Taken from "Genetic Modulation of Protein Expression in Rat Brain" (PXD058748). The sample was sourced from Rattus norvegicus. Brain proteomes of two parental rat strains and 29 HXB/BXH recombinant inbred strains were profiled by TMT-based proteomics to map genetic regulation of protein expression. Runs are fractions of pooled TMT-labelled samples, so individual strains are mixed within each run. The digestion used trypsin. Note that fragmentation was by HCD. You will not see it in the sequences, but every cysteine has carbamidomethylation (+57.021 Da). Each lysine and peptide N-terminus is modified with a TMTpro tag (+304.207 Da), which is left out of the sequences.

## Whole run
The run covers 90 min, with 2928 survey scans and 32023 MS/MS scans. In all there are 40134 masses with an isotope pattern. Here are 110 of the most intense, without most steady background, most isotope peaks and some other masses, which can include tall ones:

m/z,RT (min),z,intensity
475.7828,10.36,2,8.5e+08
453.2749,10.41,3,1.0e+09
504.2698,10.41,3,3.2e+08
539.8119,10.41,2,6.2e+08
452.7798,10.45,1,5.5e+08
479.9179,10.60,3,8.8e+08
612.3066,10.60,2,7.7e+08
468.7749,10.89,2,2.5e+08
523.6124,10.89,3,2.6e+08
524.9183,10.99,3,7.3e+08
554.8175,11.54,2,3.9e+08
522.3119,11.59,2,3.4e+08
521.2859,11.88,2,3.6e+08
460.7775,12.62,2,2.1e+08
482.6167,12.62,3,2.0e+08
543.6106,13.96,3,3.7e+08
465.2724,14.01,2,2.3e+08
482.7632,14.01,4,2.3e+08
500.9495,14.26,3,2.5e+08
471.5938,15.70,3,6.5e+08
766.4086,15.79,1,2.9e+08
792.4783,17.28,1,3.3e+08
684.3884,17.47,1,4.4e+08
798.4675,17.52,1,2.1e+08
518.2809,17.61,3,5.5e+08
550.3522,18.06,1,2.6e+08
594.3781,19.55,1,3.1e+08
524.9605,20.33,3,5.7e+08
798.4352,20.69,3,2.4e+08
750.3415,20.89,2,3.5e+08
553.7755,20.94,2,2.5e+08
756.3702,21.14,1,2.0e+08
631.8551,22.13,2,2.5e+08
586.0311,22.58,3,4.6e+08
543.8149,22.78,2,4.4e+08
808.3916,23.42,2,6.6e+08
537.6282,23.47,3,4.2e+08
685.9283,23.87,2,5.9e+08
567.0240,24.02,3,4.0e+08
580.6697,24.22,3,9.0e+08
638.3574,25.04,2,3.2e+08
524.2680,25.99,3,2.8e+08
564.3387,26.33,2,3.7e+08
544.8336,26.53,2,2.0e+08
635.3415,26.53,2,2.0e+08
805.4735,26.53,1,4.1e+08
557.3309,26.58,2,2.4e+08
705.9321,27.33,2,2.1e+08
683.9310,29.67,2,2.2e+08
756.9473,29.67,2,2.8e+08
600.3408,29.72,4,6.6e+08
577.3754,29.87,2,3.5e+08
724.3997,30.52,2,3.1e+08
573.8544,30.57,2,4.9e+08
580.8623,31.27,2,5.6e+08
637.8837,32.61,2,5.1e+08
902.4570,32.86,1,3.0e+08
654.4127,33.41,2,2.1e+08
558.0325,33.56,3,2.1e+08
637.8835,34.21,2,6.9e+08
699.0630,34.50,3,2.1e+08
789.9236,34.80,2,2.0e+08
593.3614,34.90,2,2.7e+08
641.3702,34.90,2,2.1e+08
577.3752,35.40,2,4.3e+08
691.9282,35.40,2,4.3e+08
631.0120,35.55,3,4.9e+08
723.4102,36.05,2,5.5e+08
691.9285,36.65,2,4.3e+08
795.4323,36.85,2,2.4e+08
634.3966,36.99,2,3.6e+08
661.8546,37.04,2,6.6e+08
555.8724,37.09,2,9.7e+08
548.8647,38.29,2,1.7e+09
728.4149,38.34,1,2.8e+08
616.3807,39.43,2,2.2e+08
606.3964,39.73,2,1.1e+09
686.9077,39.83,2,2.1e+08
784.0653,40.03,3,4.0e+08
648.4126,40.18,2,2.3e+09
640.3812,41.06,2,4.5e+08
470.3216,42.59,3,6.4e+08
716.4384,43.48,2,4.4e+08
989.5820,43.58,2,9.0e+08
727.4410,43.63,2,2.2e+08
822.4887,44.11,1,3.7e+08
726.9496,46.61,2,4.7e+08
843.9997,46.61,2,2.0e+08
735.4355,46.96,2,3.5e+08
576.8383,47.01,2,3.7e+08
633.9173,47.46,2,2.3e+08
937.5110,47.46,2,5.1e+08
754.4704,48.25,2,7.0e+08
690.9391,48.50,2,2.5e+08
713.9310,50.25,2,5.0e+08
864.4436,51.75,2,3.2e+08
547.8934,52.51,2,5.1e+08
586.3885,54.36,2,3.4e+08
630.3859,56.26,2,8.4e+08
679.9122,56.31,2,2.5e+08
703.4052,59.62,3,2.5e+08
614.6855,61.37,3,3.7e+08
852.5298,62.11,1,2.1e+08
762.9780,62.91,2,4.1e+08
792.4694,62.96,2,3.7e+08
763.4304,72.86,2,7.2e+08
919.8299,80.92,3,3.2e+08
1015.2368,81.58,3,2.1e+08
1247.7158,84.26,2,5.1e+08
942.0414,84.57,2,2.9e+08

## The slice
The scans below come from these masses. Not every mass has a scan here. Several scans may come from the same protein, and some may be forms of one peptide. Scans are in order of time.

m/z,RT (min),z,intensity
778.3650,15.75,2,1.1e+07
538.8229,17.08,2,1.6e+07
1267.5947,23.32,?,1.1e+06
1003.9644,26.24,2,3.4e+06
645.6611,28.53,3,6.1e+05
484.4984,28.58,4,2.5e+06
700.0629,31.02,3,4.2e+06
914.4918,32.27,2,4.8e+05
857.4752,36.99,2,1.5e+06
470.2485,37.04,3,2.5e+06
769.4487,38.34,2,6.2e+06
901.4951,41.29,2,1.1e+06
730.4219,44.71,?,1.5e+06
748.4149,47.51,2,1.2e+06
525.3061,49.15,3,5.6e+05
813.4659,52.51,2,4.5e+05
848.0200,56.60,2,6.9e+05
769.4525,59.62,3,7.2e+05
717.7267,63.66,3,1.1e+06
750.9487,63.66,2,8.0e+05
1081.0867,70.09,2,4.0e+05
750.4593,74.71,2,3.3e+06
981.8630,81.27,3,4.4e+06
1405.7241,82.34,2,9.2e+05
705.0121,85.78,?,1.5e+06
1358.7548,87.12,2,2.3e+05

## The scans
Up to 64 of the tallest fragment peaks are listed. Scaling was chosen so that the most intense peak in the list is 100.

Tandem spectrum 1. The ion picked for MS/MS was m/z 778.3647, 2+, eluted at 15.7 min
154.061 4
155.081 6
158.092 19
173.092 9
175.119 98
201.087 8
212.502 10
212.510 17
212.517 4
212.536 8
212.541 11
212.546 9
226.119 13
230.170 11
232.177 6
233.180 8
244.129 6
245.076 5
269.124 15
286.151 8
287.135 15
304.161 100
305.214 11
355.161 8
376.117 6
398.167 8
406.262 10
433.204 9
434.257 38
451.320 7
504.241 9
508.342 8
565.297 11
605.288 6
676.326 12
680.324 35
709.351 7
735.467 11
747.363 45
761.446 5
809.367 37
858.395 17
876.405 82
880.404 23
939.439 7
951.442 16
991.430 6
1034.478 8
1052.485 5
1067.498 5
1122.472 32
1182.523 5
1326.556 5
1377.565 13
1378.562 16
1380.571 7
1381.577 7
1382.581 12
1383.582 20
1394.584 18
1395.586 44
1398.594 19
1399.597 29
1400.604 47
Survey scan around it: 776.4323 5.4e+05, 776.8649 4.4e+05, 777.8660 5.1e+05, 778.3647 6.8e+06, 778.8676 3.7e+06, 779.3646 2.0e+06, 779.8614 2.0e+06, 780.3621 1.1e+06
Labelled peaks:
y1: 175.119
y2: 304.161
y3: 433.204
y4: 504.241
y5: 605.288
y6: 676.326
y7: 747.363
y8: 876.405
y9: 991.430
y10: 1122.472
b1: 434.257
b2: 565.297
b3: 680.324
b4: 809.367
b5: 880.404
b6: 951.442
b7: 1052.485
y1-NH3: 158.092
y2-H2O: 286.151
y2-NH3: 287.135
y8-H2O: 858.395
b7-H2O: 1034.478
a1: 406.262
internal AT-H2O: 155.081
internal AT: 173.092
internal EA: 201.087
internal AAT-H2O: 226.119
internal AAT: 244.129
internal DE: 245.076
internal MDE: 376.117
whole tag: 305.214
Possible peptides: {"EMDEAATAEER": 0.99}

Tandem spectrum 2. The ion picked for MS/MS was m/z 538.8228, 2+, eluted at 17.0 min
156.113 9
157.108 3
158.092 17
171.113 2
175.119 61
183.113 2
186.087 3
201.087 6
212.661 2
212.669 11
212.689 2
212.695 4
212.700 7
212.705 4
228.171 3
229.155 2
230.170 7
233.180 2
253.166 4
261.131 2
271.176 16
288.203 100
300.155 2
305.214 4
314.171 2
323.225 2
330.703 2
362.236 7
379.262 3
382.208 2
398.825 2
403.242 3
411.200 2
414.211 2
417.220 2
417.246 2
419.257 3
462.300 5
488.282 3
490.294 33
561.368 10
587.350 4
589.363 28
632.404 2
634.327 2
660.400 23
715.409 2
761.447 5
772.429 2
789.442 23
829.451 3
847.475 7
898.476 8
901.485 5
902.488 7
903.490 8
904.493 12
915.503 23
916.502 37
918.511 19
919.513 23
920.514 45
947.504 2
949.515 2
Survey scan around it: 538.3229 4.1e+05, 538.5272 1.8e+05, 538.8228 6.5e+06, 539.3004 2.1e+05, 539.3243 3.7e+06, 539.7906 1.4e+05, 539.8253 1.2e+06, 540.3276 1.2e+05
Labelled peaks:
y1: 175.119
y2: 288.203
y3: 417.246
y4: 488.282
y5: 587.350
y6: 715.409
b1: 362.236
b2: 490.294
b3: 589.363
b4: 660.400
b5: 789.442
y1-H2O: 157.108
y1-NH3: 158.092
y2-NH3: 271.176
a2: 462.300
a3: 561.368
a4: 632.404
a5: 761.447
internal VA: 171.113
internal AE: 201.087
internal VAE: 300.155
internal AEL: 314.171
whole tag: 305.214
Possible peptides: {"GQVAELR": 0.99}

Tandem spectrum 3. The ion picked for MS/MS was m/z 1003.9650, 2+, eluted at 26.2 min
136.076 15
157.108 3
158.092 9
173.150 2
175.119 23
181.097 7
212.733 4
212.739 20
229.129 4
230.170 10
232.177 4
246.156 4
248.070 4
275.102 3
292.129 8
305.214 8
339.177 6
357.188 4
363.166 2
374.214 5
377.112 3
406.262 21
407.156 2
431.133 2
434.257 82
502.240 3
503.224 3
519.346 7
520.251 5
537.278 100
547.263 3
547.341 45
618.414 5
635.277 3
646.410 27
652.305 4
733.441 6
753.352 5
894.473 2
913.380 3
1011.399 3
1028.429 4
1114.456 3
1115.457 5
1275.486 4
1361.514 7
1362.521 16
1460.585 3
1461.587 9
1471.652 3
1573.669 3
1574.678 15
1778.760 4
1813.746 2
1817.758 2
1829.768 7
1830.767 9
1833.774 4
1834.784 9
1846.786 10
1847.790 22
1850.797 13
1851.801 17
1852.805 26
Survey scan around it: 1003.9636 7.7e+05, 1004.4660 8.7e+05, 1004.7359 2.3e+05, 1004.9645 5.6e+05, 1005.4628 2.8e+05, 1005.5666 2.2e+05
Labelled peaks:
y1: 175.119
y2: 246.156
y3: 374.214
y4: 537.278
y5: 652.305
y6: 753.352
y7: 913.380
y9: 1114.456
y11: 1361.514
y12: 1460.585
y13: 1573.669
b1: 434.257
b2: 547.341
b3: 646.410
b4: 733.441
y1-H2O: 157.108
y1-NH3: 158.092
y2-NH3: 229.129
y3-NH3: 357.188
y4-NH3: 520.251
y5-NH3: 635.277
a1: 406.262
a2: 519.346
a3: 618.414
internal SC: 248.070
internal YQ: 292.129
internal YQA: 363.166
internal CTD: 377.112
internal DYQ: 407.156
Imm-Y: 136.076
whole tag: 305.214
Possible peptides: {"ELVSCSNCTDYQAR": 0.99}

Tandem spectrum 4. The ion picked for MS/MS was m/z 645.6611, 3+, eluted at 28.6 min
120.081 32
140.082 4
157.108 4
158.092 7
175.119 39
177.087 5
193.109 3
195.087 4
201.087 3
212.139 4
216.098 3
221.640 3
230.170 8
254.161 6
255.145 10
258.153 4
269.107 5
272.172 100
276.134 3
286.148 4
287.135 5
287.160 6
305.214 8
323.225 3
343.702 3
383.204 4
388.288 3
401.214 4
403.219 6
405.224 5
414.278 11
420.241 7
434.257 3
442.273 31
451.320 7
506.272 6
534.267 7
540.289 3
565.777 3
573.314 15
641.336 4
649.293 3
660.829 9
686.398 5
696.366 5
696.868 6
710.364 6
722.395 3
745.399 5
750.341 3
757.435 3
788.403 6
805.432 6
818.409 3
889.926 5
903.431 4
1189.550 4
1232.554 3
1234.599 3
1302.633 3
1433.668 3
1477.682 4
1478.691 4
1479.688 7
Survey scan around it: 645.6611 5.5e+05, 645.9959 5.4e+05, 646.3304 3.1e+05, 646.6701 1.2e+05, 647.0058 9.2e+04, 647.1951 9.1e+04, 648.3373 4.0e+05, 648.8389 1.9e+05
Labelled peaks:
y1: 175.119
y2: 272.172
y3: 401.214
y6: 805.432
y6^2: 403.219
b1: 442.273
b1^2: 221.640
b2: 573.314
b2^2: 287.160
b3: 686.398
b3^2: 343.702
b4: 757.435
b7^2: 565.777
y1-H2O: 157.108
y1-NH3: 158.092
y2-H2O: 254.161
y2-NH3: 255.145
y3-H2O: 383.204
y4-NH3: 540.289
y5-NH3: 641.336
y6-NH3: 788.403
y7-NH3: 903.431
y10-NH3: 1232.554
a1: 414.278
internal AE: 201.087
internal FTR: 405.224
internal FTRE: 534.267
Imm-F: 120.081
whole tag: 305.214
Possible peptides: {"HMLAEEDFTREPR": 0.99}

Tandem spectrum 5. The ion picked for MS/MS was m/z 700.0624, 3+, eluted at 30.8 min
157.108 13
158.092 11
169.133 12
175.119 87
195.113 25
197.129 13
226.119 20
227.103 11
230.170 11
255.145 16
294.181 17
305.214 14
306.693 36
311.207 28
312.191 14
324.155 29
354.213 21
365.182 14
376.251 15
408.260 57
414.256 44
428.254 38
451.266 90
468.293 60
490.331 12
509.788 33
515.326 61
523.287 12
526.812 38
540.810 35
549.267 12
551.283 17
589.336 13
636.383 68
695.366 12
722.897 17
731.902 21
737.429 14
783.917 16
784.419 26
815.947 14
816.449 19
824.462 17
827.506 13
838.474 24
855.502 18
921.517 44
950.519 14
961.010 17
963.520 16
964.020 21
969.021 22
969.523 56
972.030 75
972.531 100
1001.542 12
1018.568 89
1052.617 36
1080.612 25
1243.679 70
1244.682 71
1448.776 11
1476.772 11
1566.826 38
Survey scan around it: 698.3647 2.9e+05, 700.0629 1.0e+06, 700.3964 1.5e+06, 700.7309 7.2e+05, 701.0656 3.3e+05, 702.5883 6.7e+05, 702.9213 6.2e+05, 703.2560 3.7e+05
Labelled peaks:
y1: 175.119
y4: 468.293
y6: 636.383
y7: 737.429
y8: 824.462
y9: 921.517
y10: 1018.568
y10^2: 509.788
y12: 1243.679
y15: 1566.826
y15^2: 783.917
b1: 376.251
b5: 855.502
b5^2: 428.254
b7: 1080.612
b7^2: 540.810
b8^2: 589.336
b11^2: 731.902
b13^2: 815.947
y1-H2O: 157.108
y1-NH3: 158.092
y3-NH3: 354.213
y4-NH3: 451.266
y10-NH3: 1001.542
b2-NH3: 515.326
b3-NH3^2: 306.693
b5-NH3: 838.474
b11-H2O^2: 722.897
a5: 827.506
a7: 1052.617
internal PV-CO: 169.133
internal PP: 195.113
internal PV: 197.129
internal PQ: 226.119
internal PE: 227.103
internal PPV: 294.181
internal PPE: 324.155
internal PPEPQ: 549.267
internal PPSTPA: 551.283
whole tag: 305.214
y15^2 iso1: 784.419
b13^2 iso1: 816.449
y12 iso1: 1244.682
Possible peptides: {"ARPPEPQPPSTPAPPVR": 0.99}

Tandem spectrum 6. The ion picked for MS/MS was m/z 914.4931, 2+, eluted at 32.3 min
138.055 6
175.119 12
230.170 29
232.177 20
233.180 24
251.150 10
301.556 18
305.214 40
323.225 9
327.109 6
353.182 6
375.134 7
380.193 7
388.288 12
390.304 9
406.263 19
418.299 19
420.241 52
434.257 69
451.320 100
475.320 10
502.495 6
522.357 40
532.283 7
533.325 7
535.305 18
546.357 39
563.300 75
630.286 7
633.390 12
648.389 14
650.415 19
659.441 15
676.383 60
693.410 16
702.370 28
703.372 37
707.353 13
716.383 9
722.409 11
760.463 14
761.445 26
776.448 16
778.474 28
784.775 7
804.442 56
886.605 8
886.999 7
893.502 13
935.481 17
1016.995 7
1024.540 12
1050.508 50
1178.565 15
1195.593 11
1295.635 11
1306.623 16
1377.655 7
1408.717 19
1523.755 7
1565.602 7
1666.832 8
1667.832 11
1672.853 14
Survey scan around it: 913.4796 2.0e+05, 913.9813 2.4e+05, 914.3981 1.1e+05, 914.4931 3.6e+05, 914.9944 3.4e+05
Labelled peaks:
y1: 451.320
y2: 522.357
y3: 650.415
y4: 778.474
y5: 893.502
y6: 1024.540
b1: 434.257
b2: 563.300
b3: 676.383
b4: 804.442
b5: 935.481
b6: 1050.508
b7: 1178.565
b8: 1306.623
b9: 1377.655
y3-NH3: 633.390
y4-H2O: 760.463
y4-NH3: 761.445
a1: 406.263
a2: 535.305
a3: 648.389
a4: 776.448
internal QMD: 375.134
whole tag: 305.214
Possible peptides: {"EELQMDQQAK": 0.99}

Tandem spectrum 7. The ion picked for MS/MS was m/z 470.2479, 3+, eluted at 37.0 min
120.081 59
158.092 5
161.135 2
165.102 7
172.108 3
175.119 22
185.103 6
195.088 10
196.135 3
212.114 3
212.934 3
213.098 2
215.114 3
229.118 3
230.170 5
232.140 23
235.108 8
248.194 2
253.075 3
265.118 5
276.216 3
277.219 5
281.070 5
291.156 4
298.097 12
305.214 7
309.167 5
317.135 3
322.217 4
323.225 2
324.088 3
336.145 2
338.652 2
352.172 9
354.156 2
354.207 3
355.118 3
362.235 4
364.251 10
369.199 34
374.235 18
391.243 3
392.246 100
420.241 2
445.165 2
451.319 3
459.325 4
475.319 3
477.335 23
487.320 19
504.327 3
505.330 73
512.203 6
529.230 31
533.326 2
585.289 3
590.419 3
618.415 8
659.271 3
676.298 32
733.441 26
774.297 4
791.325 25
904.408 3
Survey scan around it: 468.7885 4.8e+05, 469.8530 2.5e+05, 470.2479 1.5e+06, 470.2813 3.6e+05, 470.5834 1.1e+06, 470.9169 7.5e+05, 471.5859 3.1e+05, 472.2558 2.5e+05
Labelled peaks:
y1: 175.119
y2: 232.140
y3: 369.199
y3^2: 185.103
y4: 529.230
y4^2: 265.118
y5: 676.298
y5^2: 338.652
y6: 791.325
y7: 904.408
b1: 392.246
b2: 505.330
b3: 618.415
b4: 733.441
y1-NH3: 158.092
y2-NH3: 215.114
y3-NH3: 352.172
y4-NH3: 512.203
y5-NH3: 659.271
y6-NH3: 774.297
b2-H2O: 487.320
a1: 364.251
a2: 477.335
a3: 590.419
internal HG: 195.088
internal ID: 229.118
internal CH: 298.097
internal CHG: 355.118
internal FCH: 445.165
Imm-F: 120.081
whole tag: 305.214
Possible peptides: {"SLIDFCHGR": 0.99}

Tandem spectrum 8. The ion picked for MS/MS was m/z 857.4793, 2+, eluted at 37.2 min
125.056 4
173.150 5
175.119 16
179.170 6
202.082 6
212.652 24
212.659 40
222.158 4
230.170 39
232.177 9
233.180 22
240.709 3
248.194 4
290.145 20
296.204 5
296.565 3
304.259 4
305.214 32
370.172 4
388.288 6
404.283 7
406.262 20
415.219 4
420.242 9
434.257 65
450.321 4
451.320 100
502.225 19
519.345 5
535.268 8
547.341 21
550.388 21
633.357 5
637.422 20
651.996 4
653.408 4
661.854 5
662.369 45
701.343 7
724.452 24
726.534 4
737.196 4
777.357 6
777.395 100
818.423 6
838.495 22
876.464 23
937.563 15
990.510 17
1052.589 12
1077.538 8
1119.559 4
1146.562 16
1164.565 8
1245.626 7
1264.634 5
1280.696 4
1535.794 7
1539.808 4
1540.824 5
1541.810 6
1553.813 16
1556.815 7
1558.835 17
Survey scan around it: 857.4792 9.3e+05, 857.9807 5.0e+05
Labelled peaks:
y1: 451.320
y2: 550.388
y3: 637.422
y4: 724.452
y5: 838.495
y6: 937.563
y7: 1052.589
y9: 1280.696
b1: 434.257
b2: 547.341
b3: 662.369
b4: 777.395
b5: 876.464
b6: 990.510
b7: 1077.538
b8: 1164.565
b8-H2O: 1146.562
b9-H2O: 1245.626
a1: 406.262
a2: 519.345
internal NS: 202.082
whole tag: 305.214
Possible peptides: {"ELDDVNSSVK": 0.99}

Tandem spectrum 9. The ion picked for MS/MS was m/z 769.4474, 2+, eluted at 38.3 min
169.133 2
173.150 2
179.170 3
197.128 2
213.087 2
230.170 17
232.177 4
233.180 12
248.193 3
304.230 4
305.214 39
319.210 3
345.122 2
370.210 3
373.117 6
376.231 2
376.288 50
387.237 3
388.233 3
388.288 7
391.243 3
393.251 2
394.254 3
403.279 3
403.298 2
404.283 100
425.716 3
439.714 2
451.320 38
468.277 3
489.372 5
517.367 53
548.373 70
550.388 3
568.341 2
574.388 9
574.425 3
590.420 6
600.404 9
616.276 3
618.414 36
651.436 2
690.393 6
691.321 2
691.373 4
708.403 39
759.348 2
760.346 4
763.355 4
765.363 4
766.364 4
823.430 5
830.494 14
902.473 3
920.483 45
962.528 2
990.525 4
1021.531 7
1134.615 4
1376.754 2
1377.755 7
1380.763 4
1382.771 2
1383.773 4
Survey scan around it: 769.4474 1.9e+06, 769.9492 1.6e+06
Labelled peaks:
y1: 451.320
y2: 548.373
y3: 708.403
y4: 823.430
y5: 920.483
y6: 1021.531
y7: 1134.615
b1: 404.283
b2: 517.367
b3: 618.414
b5: 830.494
b6: 990.525
y3-H2O: 690.393
y3-NH3: 691.373
y5-H2O: 902.473
b3-H2O: 600.404
a1: 376.288
a2: 489.372
a3: 590.420
a6: 962.528
internal PD: 213.087
internal PDC: 373.117
whole tag: 305.214
Possible peptides: {"VLTPDCPK": 0.99}

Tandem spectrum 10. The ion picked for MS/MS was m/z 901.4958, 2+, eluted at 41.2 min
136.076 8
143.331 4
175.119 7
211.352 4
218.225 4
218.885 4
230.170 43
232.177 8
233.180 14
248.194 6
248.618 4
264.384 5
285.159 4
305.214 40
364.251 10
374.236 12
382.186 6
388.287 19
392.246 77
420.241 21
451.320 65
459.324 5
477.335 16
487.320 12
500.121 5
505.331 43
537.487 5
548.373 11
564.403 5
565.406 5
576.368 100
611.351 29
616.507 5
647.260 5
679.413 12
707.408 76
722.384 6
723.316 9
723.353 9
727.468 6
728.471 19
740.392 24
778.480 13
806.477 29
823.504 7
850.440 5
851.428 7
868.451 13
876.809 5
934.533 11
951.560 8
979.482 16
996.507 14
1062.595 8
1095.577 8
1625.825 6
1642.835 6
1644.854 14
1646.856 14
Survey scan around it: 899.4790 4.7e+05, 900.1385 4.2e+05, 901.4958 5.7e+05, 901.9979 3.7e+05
Labelled peaks:
y1: 451.320
y2: 611.351
y3: 740.392
y4: 868.451
y5: 996.507
y6: 1095.577
b1: 392.246
b2: 505.331
b3: 576.368
b4: 707.408
b5: 806.477
b6: 934.533
b7: 1062.595
y3-H2O: 722.384
y4-H2O: 850.440
y4-NH3: 851.428
y5-NH3: 979.482
b2-H2O: 487.320
a1: 364.251
a2: 477.335
a3: 548.373
a4: 679.413
a5: 778.480
whole tag: 305.214
Possible peptides: {"SLAMVQQECK": 0.99}

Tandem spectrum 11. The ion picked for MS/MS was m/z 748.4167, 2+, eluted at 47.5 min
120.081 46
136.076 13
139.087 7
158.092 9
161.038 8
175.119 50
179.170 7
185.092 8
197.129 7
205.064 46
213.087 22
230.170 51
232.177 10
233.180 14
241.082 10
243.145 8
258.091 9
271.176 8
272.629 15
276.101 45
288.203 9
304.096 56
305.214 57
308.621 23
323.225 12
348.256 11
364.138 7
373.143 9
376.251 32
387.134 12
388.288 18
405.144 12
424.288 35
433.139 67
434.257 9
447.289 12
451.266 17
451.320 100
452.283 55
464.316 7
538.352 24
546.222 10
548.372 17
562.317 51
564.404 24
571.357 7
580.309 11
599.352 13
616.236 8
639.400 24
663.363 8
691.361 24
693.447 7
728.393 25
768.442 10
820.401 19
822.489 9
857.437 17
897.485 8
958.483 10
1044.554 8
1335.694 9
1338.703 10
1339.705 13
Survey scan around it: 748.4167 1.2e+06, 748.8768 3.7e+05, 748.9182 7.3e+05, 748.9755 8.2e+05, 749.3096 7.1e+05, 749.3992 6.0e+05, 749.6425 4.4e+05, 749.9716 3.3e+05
Labelled peaks:
y1: 451.320
y2: 538.352
y3: 639.400
y4: 768.442
y5: 897.485
y6: 1044.554
b1: 452.283
b2: 599.352
b3: 728.393
b4: 857.437
b5: 958.483
a1: 424.288
a2: 571.357
Imm-F: 120.081
whole tag: 305.214
Possible peptides: {"FFEETSK": 0.99}

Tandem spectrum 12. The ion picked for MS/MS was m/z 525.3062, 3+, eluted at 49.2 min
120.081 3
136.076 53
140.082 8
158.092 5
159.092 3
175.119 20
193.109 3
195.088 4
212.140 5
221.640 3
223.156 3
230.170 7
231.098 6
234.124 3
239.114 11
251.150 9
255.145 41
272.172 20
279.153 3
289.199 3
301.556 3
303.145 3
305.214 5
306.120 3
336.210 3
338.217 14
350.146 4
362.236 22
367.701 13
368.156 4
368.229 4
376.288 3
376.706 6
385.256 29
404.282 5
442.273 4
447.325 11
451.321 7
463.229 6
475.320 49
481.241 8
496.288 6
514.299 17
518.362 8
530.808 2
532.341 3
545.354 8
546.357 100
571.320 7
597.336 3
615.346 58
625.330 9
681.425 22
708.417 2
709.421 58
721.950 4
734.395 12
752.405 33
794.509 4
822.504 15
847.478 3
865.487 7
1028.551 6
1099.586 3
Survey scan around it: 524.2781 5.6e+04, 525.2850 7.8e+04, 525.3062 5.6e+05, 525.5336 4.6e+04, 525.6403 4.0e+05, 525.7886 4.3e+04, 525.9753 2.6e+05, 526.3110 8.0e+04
Labelled peaks:
y1: 175.119
y2: 272.172
y3: 385.256
y4: 514.299
y5: 615.346
y6: 752.405
y6^2: 376.706
y7: 865.487
y8: 1028.551
y9: 1099.586
b1: 362.236
b2: 475.320
b3: 546.357
b4: 709.421
b5: 822.504
b7^2: 530.808
y1-NH3: 158.092
y2-NH3: 255.145
y3-NH3: 368.229
y4-H2O: 496.288
y5-H2O: 597.336
y6-H2O: 734.395
y6-H2O^2: 367.701
y7-H2O: 847.478
a2: 447.325
a3: 518.362
a4: 681.425
a5: 794.509
internal LH-CO: 223.156
internal TE: 231.098
internal HT: 239.114
internal LH: 251.150
internal HTE-H2O: 350.146
internal HTE: 368.156
internal LHTE: 481.241
Imm-Y: 136.076
whole tag: 305.214
Possible peptides: {"GLAYLHTELPR": 0.99}

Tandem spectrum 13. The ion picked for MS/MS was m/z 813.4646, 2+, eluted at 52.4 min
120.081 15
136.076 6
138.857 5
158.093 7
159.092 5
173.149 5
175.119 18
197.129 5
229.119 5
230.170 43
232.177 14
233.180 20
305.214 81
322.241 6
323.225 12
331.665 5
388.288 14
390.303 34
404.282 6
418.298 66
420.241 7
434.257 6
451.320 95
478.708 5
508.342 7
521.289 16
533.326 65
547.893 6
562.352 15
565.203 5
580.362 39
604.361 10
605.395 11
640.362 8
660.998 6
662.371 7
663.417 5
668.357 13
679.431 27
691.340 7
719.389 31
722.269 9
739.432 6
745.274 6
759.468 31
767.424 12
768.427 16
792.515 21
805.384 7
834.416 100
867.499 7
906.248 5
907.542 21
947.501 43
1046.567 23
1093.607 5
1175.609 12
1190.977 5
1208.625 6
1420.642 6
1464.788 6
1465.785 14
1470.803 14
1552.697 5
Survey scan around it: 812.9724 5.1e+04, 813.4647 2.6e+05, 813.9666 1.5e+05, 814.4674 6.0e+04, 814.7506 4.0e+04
Labelled peaks:
y1: 451.320
y2: 580.362
y3: 679.431
y4: 792.515
y5: 907.542
y7: 1093.607
y8: 1208.625
b1: 418.298
b2: 533.326
b3: 604.361
b4: 719.389
b5: 834.416
b6: 947.501
b7: 1046.567
b8: 1175.609
y2-H2O: 562.352
a1: 390.303
internal DI: 229.119
whole tag: 305.214
Possible peptides: {"IDADDIVEK": 0.99}

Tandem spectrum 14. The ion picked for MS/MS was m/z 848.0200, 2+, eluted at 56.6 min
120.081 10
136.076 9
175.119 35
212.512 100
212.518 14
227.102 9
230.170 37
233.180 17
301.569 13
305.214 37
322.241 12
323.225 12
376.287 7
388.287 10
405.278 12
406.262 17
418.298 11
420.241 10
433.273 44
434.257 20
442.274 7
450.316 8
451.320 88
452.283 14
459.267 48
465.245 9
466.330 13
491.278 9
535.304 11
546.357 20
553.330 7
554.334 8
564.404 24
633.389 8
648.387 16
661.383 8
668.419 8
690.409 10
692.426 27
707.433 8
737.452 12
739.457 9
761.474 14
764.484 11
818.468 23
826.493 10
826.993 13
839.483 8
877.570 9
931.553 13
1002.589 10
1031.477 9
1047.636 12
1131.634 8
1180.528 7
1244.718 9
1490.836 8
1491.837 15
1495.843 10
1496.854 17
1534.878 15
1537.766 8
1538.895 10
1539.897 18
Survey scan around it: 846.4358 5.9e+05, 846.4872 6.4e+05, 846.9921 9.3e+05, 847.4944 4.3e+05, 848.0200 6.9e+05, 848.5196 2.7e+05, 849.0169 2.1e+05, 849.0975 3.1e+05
Labelled peaks:
y1: 451.320
y2: 564.404
y4: 764.484
y5: 877.570
b1: 433.273
b2: 546.357
b3: 633.389
b4: 690.409
b5: 818.468
b6: 931.553
b7: 1002.589
b8: 1131.634
b9: 1244.718
a1: 405.278
whole tag: 305.214
Possible peptides: {"QLSGQLAELK": 0.99}

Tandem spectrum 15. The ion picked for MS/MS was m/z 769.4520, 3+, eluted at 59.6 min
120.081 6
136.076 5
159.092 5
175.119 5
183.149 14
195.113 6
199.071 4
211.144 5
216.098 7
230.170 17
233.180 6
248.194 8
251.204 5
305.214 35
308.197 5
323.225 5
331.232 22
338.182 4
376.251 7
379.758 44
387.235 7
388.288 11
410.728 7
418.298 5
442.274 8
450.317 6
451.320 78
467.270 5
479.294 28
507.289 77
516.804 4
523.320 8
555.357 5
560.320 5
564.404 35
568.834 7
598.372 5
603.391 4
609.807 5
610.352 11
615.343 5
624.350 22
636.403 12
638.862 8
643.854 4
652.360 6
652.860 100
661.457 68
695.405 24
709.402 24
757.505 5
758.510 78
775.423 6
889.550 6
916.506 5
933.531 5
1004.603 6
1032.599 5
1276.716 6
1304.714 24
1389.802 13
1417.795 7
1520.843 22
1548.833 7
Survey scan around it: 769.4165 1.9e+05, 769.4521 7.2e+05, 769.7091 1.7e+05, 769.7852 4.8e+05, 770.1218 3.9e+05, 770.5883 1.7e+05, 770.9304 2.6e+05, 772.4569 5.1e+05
Labelled peaks:
y1: 451.320
y2: 564.404
y3: 661.457
y3^2: 331.232
y4: 758.510
y4^2: 379.758
y5: 889.550
b4^2: 410.728
b5: 933.531
b5^2: 467.270
b6: 1032.599
b6^2: 516.804
b7^2: 560.320
b8^2: 624.350
b9: 1304.714
b9^2: 652.860
b10: 1417.795
b10^2: 709.402
b11: 1548.833
b5-NH3: 916.506
b8-H2O^2: 615.343
b9-H2O^2: 643.854
a6: 1004.603
a9: 1276.716
a10: 1389.802
a11: 1520.843
internal PL-CO: 183.149
internal PP: 195.113
internal PL: 211.144
internal SQ: 216.098
internal PPL: 308.197
whole tag: 305.214
Possible peptides: {"TREELVSQGIMPPLK": 0.99}

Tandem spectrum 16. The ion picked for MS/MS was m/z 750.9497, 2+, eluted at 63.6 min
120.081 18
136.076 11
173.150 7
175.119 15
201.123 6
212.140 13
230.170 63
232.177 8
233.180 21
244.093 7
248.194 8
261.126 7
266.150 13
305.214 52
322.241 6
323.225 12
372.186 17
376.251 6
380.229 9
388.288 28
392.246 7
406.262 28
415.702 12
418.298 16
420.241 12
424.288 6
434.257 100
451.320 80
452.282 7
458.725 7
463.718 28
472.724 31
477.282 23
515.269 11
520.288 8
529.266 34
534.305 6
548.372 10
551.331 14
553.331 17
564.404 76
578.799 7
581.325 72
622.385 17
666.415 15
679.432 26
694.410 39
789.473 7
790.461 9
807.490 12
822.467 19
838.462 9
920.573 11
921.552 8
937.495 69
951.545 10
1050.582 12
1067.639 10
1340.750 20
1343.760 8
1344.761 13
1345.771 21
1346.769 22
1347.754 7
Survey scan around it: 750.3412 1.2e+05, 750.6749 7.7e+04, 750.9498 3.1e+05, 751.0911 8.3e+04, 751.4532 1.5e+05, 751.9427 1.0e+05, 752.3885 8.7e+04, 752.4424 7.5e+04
Labelled peaks:
y1: 451.320
y2: 564.404
y3: 679.432
y4: 807.490
y5: 920.573
y6: 1067.639
b1: 434.257
b2: 581.325
b3: 694.410
b4: 822.467
b5: 937.495
b6: 1050.582
y4-H2O: 789.473
y4-NH3: 790.461
a1: 406.262
a2: 553.331
a3: 666.415
internal QD: 244.093
Imm-F: 120.081
whole tag: 305.214
Possible peptides: {"EFLQDLK": 0.99}

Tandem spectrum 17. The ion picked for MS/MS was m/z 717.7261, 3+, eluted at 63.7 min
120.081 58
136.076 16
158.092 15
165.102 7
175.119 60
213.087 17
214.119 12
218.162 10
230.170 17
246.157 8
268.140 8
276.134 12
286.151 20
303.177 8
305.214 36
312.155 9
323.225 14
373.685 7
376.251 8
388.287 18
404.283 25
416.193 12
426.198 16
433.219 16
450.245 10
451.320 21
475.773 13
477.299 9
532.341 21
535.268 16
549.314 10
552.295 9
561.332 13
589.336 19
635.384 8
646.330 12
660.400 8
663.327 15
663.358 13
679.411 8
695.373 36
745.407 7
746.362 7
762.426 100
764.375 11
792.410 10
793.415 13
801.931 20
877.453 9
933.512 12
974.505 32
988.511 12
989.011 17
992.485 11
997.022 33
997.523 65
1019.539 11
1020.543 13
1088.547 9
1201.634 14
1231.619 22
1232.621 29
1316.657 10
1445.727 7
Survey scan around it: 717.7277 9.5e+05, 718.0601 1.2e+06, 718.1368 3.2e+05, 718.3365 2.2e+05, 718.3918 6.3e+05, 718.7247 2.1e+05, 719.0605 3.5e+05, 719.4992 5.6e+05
Labelled peaks:
y1: 175.119
y2: 303.177
y3: 450.245
y4: 549.314
y5: 663.358
y6: 762.426
y7: 877.453
y8: 974.505
y9: 1088.547
y10: 1201.634
y11: 1316.657
b1: 404.283
b2: 532.341
b3: 679.411
b5^2: 475.773
b7^2: 589.336
b9^2: 695.373
b11^2: 801.931
y1-NH3: 158.092
y2-NH3: 286.151
y3-NH3: 433.219
y5-NH3: 646.330
b5-NH3: 933.512
b11-NH3^2: 793.415
internal PD: 213.087
internal VN: 214.119
internal QF: 276.134
internal PDV: 312.155
internal NPDV: 426.198
Imm-F: 120.081
whole tag: 305.214
Possible peptides: {"VQFRDLNPDVNVFQR": 0.99}

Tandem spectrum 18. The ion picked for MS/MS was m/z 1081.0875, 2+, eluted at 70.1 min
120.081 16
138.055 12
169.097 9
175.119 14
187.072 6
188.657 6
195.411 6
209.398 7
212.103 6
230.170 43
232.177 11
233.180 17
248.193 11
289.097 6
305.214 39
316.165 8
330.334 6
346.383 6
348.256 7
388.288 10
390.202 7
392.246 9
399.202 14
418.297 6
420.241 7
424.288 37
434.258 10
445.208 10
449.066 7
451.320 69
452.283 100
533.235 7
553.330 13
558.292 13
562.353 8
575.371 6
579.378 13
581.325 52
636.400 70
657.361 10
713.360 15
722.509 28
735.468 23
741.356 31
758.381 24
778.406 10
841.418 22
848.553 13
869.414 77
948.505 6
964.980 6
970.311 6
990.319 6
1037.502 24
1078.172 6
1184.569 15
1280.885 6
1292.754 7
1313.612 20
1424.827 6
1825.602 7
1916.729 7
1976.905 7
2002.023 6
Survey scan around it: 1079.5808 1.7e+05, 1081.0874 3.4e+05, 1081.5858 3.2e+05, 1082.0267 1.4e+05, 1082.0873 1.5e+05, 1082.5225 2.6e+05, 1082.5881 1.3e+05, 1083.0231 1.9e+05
Labelled peaks:
y1: 451.320
y2: 579.378
y3: 636.400
y4: 735.468
y5: 848.553
y9: 1292.754
b1: 452.283
b2: 581.325
b3: 741.356
b4: 869.414
b6: 1037.502
b7: 1184.569
b8: 1313.612
y2-NH3: 562.353
a1: 424.288
a2: 553.330
a3: 713.360
a4: 841.418
internal PA: 169.097
internal CQ: 289.097
internal PAF: 316.165
internal FEL: 390.202
internal PAFE: 445.208
internal PAFEL: 558.292
internal PAFELV: 657.361
Imm-F: 120.081
whole tag: 305.214
Possible peptides: {"FECQPAFELVGQK": 0.99}

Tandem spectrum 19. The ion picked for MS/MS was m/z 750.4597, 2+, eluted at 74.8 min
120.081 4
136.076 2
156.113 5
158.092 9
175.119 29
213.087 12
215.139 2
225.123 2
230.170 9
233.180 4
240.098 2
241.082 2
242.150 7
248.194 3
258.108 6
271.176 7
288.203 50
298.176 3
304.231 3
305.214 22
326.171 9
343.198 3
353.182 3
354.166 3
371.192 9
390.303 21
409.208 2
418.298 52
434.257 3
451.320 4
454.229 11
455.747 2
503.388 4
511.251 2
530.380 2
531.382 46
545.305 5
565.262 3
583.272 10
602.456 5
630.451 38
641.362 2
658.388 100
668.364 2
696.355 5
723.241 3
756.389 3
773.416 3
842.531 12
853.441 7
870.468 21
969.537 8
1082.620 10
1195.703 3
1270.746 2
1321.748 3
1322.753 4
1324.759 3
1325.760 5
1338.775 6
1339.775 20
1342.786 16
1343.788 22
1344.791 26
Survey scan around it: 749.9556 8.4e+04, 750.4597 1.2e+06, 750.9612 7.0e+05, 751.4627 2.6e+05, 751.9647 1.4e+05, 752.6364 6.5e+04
Labelled peaks:
y1: 175.119
y2: 288.203
y4: 545.305
y5: 658.388
y6: 773.416
y7: 870.468
y8: 969.537
y9: 1082.620
b1: 418.298
b2: 531.382
b3: 630.451
b5: 842.531
y1-NH3: 158.092
y2-NH3: 271.176
y5-NH3: 641.362
y6-NH3: 756.389
y7-NH3: 853.441
a1: 390.303
a2: 503.388
a3: 602.456
internal PD: 213.087
internal QE-H2O: 240.098
internal IQ: 242.150
internal QE: 258.108
internal PDI: 326.171
internal IQE-H2O: 353.182
internal IQE: 371.192
internal PDIQ: 454.229
internal PDIQE: 583.272
internal PDIQEI: 696.355
whole tag: 305.214
Possible peptides: {"LLVPDIQEIR": 0.99}

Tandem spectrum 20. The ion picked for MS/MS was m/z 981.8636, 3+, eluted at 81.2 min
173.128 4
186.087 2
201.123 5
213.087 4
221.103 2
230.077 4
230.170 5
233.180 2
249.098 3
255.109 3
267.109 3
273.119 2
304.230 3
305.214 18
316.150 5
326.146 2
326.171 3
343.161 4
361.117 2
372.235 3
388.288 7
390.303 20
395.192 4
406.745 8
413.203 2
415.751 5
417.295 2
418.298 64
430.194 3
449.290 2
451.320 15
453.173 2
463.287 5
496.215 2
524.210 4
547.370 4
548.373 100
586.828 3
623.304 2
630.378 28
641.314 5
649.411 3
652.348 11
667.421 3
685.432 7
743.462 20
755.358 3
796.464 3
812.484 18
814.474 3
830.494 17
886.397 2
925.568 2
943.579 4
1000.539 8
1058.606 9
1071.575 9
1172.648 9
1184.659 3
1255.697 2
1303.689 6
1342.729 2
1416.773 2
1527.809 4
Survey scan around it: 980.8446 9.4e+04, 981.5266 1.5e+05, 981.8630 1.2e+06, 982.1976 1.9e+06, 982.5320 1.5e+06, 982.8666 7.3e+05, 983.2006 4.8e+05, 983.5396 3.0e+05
Labelled peaks:
y1: 451.320
y2: 548.373
y3: 685.432
y4: 814.474
y6: 1000.539
y7: 1071.575
y8: 1184.659
y9: 1255.697
y10: 1342.729
y12: 1527.809
b1: 418.298
b3: 630.378
b4: 743.462
b5: 830.494
b6: 943.579
b7: 1058.606
b8: 1172.648
b9: 1303.689
b10: 1416.773
y3-H2O: 667.421
y4-H2O: 796.464
b5-H2O: 812.484
b6-H2O: 925.568
a1: 390.303
internal LS-CO: 173.128
internal GQ: 186.087
internal LS: 201.123
internal PD: 213.087
internal DN: 230.077
internal EH-H2O: 249.098
internal GQS-H2O: 255.109
internal EH: 267.109
internal GQS: 273.119
internal DLS: 316.150
internal PDL: 326.171
internal LDN: 343.161
internal DNM: 361.117
internal PDLS: 413.203
internal SLDN: 430.194
internal GEEH: 453.173
internal PDLSLD: 641.314
whole tag: 305.214
Possible peptides: {"LPDLSLDNMIGQSAIAGEEHPK": 0.99}

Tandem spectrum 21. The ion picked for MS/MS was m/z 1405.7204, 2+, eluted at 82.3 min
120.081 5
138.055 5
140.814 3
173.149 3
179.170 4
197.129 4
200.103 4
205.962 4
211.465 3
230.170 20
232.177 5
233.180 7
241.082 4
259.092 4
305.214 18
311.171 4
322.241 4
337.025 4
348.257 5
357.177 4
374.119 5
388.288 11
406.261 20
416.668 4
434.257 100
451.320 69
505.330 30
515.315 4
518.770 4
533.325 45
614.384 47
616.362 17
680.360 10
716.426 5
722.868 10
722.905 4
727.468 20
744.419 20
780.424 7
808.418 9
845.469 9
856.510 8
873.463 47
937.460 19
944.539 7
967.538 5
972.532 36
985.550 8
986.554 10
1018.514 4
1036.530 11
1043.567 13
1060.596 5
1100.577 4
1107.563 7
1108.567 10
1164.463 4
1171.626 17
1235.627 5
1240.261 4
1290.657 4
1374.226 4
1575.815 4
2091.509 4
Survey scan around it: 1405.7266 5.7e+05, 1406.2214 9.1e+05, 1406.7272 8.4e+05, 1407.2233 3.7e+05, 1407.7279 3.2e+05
Labelled peaks:
y1: 451.320
y2: 614.384
y3: 727.468
y4: 856.510
y5: 985.550
y6: 1100.577
y10: 1575.815
b1: 434.257
b2: 533.325
b3: 680.360
b4: 808.418
b5: 937.460
b6: 1036.530
b7: 1107.563
b8: 1235.627
y5-H2O: 967.538
y9-H2O^2: 722.868
b2-H2O: 515.315
b3-CH4SO: 616.362
b4-CH4SO: 744.419
b5-CH4SO: 873.463
b6-CH4SO: 972.532
b6-H2O: 1018.514
b7-CH4SO: 1043.567
b8-CH4SO: 1171.626
a1: 406.261
a2: 505.330
a4: 780.424
internal AQ: 200.103
internal EE-H2O: 241.082
internal EE: 259.092
internal QEV: 357.177
internal DEE: 374.119
Imm-F: 120.081
whole tag: 305.214
y5 iso1: 986.554
Possible peptides: {"EVM(+15.99)QEVAQLSQFDEELYK": 0.99}

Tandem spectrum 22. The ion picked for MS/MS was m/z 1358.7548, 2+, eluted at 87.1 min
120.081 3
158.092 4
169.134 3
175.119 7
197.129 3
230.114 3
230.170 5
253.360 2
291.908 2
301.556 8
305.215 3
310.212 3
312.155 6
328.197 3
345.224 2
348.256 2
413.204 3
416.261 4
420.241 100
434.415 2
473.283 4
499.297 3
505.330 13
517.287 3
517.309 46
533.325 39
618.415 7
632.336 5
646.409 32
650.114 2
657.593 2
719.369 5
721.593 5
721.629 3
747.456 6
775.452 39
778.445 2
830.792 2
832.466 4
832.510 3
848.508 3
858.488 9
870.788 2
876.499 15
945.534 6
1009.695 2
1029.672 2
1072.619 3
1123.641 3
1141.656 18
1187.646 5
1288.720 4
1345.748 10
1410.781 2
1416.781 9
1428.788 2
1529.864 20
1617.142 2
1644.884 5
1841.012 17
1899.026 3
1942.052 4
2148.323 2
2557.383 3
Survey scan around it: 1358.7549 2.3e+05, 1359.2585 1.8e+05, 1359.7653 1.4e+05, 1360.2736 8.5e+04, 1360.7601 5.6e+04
Labelled peaks:
y1: 175.119
y3: 345.224
y4: 416.261
y5: 517.309
y6: 632.336
y7: 719.369
y9: 945.534
y11: 1141.656
y12: 1288.720
y13: 1345.748
y14: 1416.781
y15: 1529.864
y16: 1644.884
y18: 1841.012
y19: 1942.052
b1: 420.241
b2: 533.325
b3: 646.409
b4: 775.452
b5: 876.499
b7: 1072.619
b8: 1187.646
b11: 1428.788
y1-NH3: 158.092
y3-NH3: 328.197
y5-H2O: 499.297
y11-H2O: 1123.641
b5-H2O: 858.488
b11-H2O: 1410.781
a2: 505.330
a3: 618.415
a4: 747.456
a5: 848.508
internal PV-CO: 169.134
internal PV: 197.129
internal TAG: 230.114
internal PVL: 310.212
internal PVD: 312.155
internal TPVD: 413.204
Imm-F: 120.081
whole tag: 305.215
Possible peptides: {"DILETPVDLAGFPVLLSDTAGLR": 0.99}

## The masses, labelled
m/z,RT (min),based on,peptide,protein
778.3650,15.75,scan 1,EMDEAATAEER,Eif4g1
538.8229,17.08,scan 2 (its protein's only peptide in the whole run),GQVAELR,Ttc7b (rests on one peptide)
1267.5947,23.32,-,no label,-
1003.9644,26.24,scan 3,ELVSCSNCTDYQAR,Sars1
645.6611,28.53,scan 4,HMLAEEDFTREPR,Dlg3
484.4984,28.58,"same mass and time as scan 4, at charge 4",HMLAEEDFTREPR,Dlg3
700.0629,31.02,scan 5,ARPPEPQPPSTPAPPVR,Shroom2
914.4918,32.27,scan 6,EELQMDQQAK,Golga4
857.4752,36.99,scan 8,ELDDVNSSVK,Golga4
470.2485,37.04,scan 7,SLIDFCHGR,Akr1e2
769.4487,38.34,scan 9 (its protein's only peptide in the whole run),VLTPDCPK,Gria4 (rests on one peptide)
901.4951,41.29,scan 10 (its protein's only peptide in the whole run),SLAMVQQECK,Afm (rests on one peptide)
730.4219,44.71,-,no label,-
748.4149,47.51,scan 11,FFEETSK,Shroom2
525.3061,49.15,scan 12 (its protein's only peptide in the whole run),GLAYLHTELPR,Bmpr2 (rests on one peptide)
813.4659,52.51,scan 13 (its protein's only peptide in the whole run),IDADDIVEK,Eeig1 (rests on one peptide)
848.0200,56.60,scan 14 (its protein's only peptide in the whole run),QLSGQLAELK,Itpr2 (rests on one peptide)
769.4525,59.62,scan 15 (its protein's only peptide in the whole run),TREELVSQGIMPPLK,Mrtfa (rests on one peptide)
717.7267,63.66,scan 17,VQFRDLNPDVNVFQR,Atp6v0a1
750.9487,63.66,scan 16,EFLQDLK,Fibp
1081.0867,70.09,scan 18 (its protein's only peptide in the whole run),FECQPAFELVGQK,Csmd2 (rests on one peptide)
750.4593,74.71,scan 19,LLVPDIQEIR,Kif1a
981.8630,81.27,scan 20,LPDLSLDNMIGQSAIAGEEHPK,Wdr11
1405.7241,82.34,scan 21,EVM(+15.99)QEVAQLSQFDEELYK,Sars1
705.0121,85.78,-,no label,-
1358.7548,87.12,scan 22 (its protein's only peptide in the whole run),DILETPVDLAGFPVLLSDTAGLR,Gtpbp3 (rests on one peptide)

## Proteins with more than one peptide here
- Scans 3 and 21: 2 peptides of Serine--tRNA ligase, cytoplasmic (Sars1, Q6P799). These scans cover residues 232-249 and 391-404 of its 512 residues.
- Scans 5 and 11: 2 peptides of Protein Shroom2 (Shroom2, Q7TP36). These scans cover residues 704-710 and 1051-1067 of its 1423 residues.
- Scans 6 and 8: 2 peptides of Golgin subfamily A member 4 (Golga4, Q5U4E6). These scans cover residues 226-235 and 1641-1650 of its 2259 residues.